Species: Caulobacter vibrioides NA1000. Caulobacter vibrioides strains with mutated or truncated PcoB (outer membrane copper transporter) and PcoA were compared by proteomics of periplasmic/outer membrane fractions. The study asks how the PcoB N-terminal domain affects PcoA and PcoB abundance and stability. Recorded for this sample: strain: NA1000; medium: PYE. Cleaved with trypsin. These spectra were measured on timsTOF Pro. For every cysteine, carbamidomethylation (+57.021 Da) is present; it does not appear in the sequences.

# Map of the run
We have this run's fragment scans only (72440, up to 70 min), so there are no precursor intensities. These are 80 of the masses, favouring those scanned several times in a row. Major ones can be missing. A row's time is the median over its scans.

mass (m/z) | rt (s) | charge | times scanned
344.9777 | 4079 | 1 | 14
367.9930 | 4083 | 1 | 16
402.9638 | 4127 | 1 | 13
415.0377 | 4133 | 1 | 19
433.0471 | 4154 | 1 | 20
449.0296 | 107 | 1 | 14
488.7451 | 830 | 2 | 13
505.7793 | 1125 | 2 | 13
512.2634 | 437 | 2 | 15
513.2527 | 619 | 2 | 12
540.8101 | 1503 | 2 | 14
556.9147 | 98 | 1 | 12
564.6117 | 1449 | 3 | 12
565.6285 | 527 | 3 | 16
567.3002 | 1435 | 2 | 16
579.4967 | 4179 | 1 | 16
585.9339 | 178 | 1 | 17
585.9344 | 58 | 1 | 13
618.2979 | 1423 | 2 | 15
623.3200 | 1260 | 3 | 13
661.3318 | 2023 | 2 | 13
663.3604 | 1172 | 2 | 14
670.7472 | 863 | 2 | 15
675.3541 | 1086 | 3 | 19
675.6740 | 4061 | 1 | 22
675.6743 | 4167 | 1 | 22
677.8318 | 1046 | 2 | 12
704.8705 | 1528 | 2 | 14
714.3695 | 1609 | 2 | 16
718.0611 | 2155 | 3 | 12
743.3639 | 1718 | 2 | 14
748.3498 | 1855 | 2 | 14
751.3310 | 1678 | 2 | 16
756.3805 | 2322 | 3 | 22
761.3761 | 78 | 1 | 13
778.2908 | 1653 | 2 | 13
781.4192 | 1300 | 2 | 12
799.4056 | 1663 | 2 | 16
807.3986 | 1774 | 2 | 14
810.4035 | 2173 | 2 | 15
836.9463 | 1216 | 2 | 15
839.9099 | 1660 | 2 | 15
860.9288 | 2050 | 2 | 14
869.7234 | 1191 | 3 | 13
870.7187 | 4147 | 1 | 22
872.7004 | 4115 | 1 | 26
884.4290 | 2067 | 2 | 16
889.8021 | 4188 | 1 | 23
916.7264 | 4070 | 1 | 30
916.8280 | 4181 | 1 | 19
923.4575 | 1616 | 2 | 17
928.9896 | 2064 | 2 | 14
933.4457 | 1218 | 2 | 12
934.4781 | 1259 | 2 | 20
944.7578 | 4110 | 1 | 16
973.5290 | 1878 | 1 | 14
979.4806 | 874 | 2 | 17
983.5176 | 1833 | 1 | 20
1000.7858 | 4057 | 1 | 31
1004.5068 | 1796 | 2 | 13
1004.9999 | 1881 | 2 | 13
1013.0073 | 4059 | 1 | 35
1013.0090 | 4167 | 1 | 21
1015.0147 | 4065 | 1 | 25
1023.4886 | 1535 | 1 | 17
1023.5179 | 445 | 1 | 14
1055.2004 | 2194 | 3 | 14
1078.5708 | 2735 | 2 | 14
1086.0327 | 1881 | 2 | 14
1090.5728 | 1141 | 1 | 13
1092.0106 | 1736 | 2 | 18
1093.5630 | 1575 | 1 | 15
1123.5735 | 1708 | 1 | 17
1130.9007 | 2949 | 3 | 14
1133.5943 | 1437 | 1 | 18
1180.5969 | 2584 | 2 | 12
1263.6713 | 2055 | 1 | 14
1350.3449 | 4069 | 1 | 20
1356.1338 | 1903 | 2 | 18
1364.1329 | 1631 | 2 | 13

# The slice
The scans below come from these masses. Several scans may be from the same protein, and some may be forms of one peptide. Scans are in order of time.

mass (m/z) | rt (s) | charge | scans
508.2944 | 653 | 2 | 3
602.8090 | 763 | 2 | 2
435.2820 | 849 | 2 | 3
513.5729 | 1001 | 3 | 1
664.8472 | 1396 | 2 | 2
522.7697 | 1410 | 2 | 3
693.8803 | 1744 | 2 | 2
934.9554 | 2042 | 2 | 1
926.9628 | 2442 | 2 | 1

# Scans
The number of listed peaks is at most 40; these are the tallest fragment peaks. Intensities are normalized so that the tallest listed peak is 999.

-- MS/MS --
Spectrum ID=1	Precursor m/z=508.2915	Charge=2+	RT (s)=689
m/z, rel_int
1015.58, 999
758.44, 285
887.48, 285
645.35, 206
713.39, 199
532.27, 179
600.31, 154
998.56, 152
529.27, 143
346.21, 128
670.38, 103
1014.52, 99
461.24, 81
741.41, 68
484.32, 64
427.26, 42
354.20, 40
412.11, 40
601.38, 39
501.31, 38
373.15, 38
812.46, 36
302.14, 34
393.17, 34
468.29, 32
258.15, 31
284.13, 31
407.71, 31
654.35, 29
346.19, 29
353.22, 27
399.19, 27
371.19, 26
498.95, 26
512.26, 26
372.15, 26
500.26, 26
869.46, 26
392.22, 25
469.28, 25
Ranked matches:
1. KEILADAQK | 0.99
Source protein: ABC membrane transporter, periplasmic component (CCNA_02405, A0A0H3C9P7)
Fragment annotation:
ion	m/z
y3	346.21
b3-18	353.22
b3-17	354.20
int(LADA)	371.19
y4	461.24
b4	484.32
y5	532.27
y6	645.35
b6	670.38
b7	741.41
y7	758.44
b8	869.46
y8	887.48
precursor	1015.58
Probable second peptide in the scan: DSVLAHTSGK (2+), giving y4 392.22, y5 529.27, y6 600.31, y7 713.39, y8 812.46

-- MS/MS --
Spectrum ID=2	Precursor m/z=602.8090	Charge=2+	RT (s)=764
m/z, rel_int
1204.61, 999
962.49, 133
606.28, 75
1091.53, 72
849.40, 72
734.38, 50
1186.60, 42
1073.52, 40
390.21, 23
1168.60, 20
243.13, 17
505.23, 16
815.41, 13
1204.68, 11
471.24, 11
Ranked matches:
1. IELDKTDTNR | 0.99
Source protein: ABC membrane transporter, periplasmic component (CCNA_02405, A0A0H3C9P7)
Fragment annotation:
ion	m/z
b2	243.13
y3	390.21
b4	471.24
y4	505.23
y5	606.28
y6	734.38
b7	815.41
y7	849.40
y8	962.49
y9-18	1073.52
y9	1091.53
precursor	1204.61

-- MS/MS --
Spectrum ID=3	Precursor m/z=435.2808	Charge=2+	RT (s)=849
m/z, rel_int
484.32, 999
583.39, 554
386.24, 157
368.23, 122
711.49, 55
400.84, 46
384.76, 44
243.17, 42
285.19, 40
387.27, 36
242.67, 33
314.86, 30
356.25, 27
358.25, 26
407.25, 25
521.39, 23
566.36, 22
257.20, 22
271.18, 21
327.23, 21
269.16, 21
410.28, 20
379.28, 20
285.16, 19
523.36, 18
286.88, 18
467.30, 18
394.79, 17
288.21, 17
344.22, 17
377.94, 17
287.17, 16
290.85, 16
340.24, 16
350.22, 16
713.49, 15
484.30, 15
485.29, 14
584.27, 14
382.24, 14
Ranked matches:
1. TGKVPVIR | 0.99
Source protein: ABC membrane transporter, periplasmic component (CCNA_02405, A0A0H3C9P7)
Fragment annotation:
ion	m/z
y4(2+)	242.67
b3-18	269.16
int(GKV)	285.19
b3	287.17
y2	288.21
y6(2+)	356.25
a4	358.25
b4-18	368.23
int(GKVP)	382.24
y7(2+)	384.76
b4	386.24
y3	387.27
y4-17	467.30
y4	484.32
y5-17	566.36
y5	583.39
y6	711.49

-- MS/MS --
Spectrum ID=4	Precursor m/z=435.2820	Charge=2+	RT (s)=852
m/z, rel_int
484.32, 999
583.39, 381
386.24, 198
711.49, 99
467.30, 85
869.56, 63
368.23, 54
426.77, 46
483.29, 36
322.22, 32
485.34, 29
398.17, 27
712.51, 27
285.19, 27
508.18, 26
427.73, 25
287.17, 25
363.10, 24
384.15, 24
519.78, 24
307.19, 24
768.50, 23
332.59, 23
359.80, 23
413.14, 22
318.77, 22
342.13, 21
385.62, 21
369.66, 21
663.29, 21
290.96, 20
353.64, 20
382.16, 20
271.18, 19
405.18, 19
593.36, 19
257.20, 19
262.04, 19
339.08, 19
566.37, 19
The same precursor as scan 3 and at about the same time. Recurring here: scan 3's b3, b4, y4, y5 and y6.
Ranked matches:
1. TGKVPVIR | 0.99
Source protein: ABC membrane transporter, periplasmic component (CCNA_02405, A0A0H3C9P7)
Fragment annotation:
ion	m/z
y2-17	271.18
int(GKV)	285.19
b3	287.17
b4-18	368.23
b4	386.24
precursor-17(2+)	426.77
y4-17	467.30
b5	483.29
y4	484.32
y5-17	566.37
y5	583.39
y6	711.49
y7	768.50
precursor	869.56

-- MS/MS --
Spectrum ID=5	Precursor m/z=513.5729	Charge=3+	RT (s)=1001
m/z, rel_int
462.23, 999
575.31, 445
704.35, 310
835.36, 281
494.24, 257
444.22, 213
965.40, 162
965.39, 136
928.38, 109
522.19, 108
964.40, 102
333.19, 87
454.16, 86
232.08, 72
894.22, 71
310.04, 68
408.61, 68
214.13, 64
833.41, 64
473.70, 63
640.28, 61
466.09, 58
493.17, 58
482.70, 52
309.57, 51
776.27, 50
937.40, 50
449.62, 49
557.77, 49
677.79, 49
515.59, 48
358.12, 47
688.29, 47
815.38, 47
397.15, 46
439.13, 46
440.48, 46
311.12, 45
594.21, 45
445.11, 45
Ranked matches:
1. AIGHDPDEEIEASR | 0.99
Source protein: Sec-independent protein translocase protein TatC (tatC, A0A0H3CB23)
Fragment annotation:
ion	m/z
y3	333.19
y4-18	444.22
y4	462.23
b9-18(2+)	473.70
b9(2+)	482.70
b5	494.24
y5	575.31
y11-18(2+)	640.28
y12(2+)	677.79
y6	704.35
y7-18	815.38
y7	833.41
b8	835.36
b9	964.40

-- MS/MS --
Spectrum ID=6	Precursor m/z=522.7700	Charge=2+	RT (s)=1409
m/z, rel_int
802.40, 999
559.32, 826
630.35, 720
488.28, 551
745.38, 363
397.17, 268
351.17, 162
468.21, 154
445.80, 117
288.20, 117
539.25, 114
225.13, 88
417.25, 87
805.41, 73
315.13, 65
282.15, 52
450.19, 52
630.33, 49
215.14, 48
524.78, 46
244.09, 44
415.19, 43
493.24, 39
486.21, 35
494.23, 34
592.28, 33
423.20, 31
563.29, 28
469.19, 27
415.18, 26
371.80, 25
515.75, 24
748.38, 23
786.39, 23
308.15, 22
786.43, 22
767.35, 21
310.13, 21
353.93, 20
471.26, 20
Ranked matches:
1. ELGDAAAELR | 0.99
Source protein: ABC membrane transporter, periplasmic component (CCNA_02405, A0A0H3C9P7)
Fragment annotation:
ion	m/z
a2	215.14
b2-18	225.13
b3-18	282.15
y2	288.20
int(GDAA)	315.13
b4-18	397.17
b4	415.18
y3	417.25
b5-18	468.21
y4-17	471.26
b5	486.21
y4	488.28
b6-18	539.25
y5	559.32
y6	630.35
y7	745.38
y8	802.40

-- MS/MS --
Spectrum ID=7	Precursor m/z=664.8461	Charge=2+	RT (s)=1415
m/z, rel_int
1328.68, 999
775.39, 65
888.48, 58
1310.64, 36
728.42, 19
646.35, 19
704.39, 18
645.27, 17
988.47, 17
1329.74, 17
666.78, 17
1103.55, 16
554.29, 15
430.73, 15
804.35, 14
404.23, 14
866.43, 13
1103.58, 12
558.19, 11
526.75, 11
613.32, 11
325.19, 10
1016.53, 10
Ranked matches:
1. PGASQLEIEAASR | 0.90
Source protein: Phospholipid-lipopolysaccharide ABC transporter (CCNA_00307, A0A0H3C504)
Fragment annotation:
ion	m/z
y4	404.23
b6	554.29
y6	646.35
y7	775.39
y8	888.48
y9	1016.53
y10	1103.58
precursor	1328.68

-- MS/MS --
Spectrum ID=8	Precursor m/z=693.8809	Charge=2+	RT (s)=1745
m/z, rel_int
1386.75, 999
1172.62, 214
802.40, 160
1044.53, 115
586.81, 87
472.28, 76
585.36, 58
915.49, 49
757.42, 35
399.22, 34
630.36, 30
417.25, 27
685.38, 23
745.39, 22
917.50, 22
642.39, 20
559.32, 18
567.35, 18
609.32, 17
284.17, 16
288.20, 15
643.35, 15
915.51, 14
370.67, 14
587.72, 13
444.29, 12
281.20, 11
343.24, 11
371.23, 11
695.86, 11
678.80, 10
Compared with scan 6, this peptide measures about 342.22 Da heavier. Recurring here: that scan's y2, y3, y5, y6, y7 and y8. Moved by the same mass: scan 6's b4 to 757.42 (b7 here).
Ranked matches:
1. TLKELGDAAAELR | 0.99
Source protein: ABC membrane transporter, periplasmic component (CCNA_02405, A0A0H3C9P7)
Fragment annotation:
ion	m/z
y2	288.20
b3	343.24
y3	417.25
a4	444.29
b4	472.28
y5	559.32
b5-18	567.35
b5	585.36
y11(2+)	586.81
y6	630.36
b6	642.39
y12(2+)	643.35
precursor-17(2+)	685.38
y7	745.39
b7	757.42
y8	802.40
y9	915.49
y10	1044.53
y11	1172.62
precursor	1386.75

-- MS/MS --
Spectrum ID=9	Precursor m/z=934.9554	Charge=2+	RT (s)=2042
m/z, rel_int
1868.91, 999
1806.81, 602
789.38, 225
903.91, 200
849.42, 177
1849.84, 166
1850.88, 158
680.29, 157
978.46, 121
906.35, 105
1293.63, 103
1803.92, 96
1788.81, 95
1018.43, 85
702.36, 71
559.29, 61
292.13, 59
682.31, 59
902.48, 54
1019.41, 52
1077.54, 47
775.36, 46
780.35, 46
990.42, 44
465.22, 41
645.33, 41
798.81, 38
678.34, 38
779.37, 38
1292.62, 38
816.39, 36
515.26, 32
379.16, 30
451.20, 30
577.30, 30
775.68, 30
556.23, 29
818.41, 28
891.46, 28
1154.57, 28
Ranked matches:
1. SFGATLTNVQAVTQEM[+15.9949]R | 0.99
Source protein: ABC membrane transporter, periplasmic component (CCNA_02405, A0A0H3C9P7)
Fragment annotation:
ion	m/z
b3	292.13
y3	451.20
b6-18	559.29
b6	577.30
b7	678.34
y5	680.29
b8-17	775.36
y6	779.37
b9	891.46
y8	978.46
y9	1077.54
y11	1292.62
precursor	1868.91

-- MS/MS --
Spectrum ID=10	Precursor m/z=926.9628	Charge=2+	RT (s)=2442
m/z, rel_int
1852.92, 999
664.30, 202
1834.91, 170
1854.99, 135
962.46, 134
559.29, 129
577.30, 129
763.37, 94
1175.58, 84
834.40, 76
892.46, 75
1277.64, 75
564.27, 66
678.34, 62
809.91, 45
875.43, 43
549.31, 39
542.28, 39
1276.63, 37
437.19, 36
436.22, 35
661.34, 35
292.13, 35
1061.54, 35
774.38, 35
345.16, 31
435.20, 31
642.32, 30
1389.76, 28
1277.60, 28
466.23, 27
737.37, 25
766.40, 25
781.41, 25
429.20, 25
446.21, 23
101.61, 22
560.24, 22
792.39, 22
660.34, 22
Relative to scan 9, this peptide measures about 15.99 Da lighter. The peaks in common include scan 9's b3, b6 and b7. Moved by the same mass: scan 9's y5 to 664.30, y6 to 763.37, y8 to 962.46, y9 to 1061.54, y11 to 1276.63.
Ranked matches:
1. SFGATLTNVQAVTQEMR | 0.99
Source protein: ABC membrane transporter, periplasmic component (CCNA_02405, A0A0H3C9P7)
Fragment annotation:
ion	m/z
b3	292.13
b4-18	345.16
y3	435.20
b5-18	446.21
b6-18	559.29
b6	577.30
b7-18	660.34
y5	664.30
b7	678.34
y13-17(2+)	737.37
y6	763.37
b8-18	774.38
y14(2+)	781.41
b8	792.39
y15(2+)	809.91
y7	834.40
y8	962.46
y9	1061.54
y10	1175.58
y11	1276.63
precursor	1852.92

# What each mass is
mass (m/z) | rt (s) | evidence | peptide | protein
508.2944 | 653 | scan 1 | KEILADAQK | ABC membrane transporter, periplasmic component (A0A0H3C9P7)
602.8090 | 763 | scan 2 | IELDKTDTNR | ABC membrane transporter, periplasmic component (A0A0H3C9P7)
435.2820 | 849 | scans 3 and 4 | TGKVPVIR | ABC membrane transporter, periplasmic component (A0A0H3C9P7)
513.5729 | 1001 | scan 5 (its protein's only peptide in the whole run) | AIGHDPDEEIEASR | tatC (rests on one peptide)
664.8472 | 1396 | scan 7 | PGASQLEIEAASR | Phospholipid-lipopolysaccharide ABC transporter (A0A0H3C504)
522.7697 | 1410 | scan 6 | ELGDAAAELR | ABC membrane transporter, periplasmic component (A0A0H3C9P7)
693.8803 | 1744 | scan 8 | TLKELGDAAAELR | ABC membrane transporter, periplasmic component (A0A0H3C9P7)
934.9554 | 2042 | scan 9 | SFGATLTNVQAVTQEM[+15.9949]R | ABC membrane transporter, periplasmic component (A0A0H3C9P7)
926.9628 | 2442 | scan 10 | SFGATLTNVQAVTQEMR | ABC membrane transporter, periplasmic component (A0A0H3C9P7)

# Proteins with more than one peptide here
- Scans 1, 2, 3, 4, 6, 8, 9 and 10: 6 peptides of ABC membrane transporter, periplasmic component (CCNA_02405, A0A0H3C9P7). These scans cover residues 70-79, 129-136, 174-190, 193-201 and 231-243 of its 312 residues.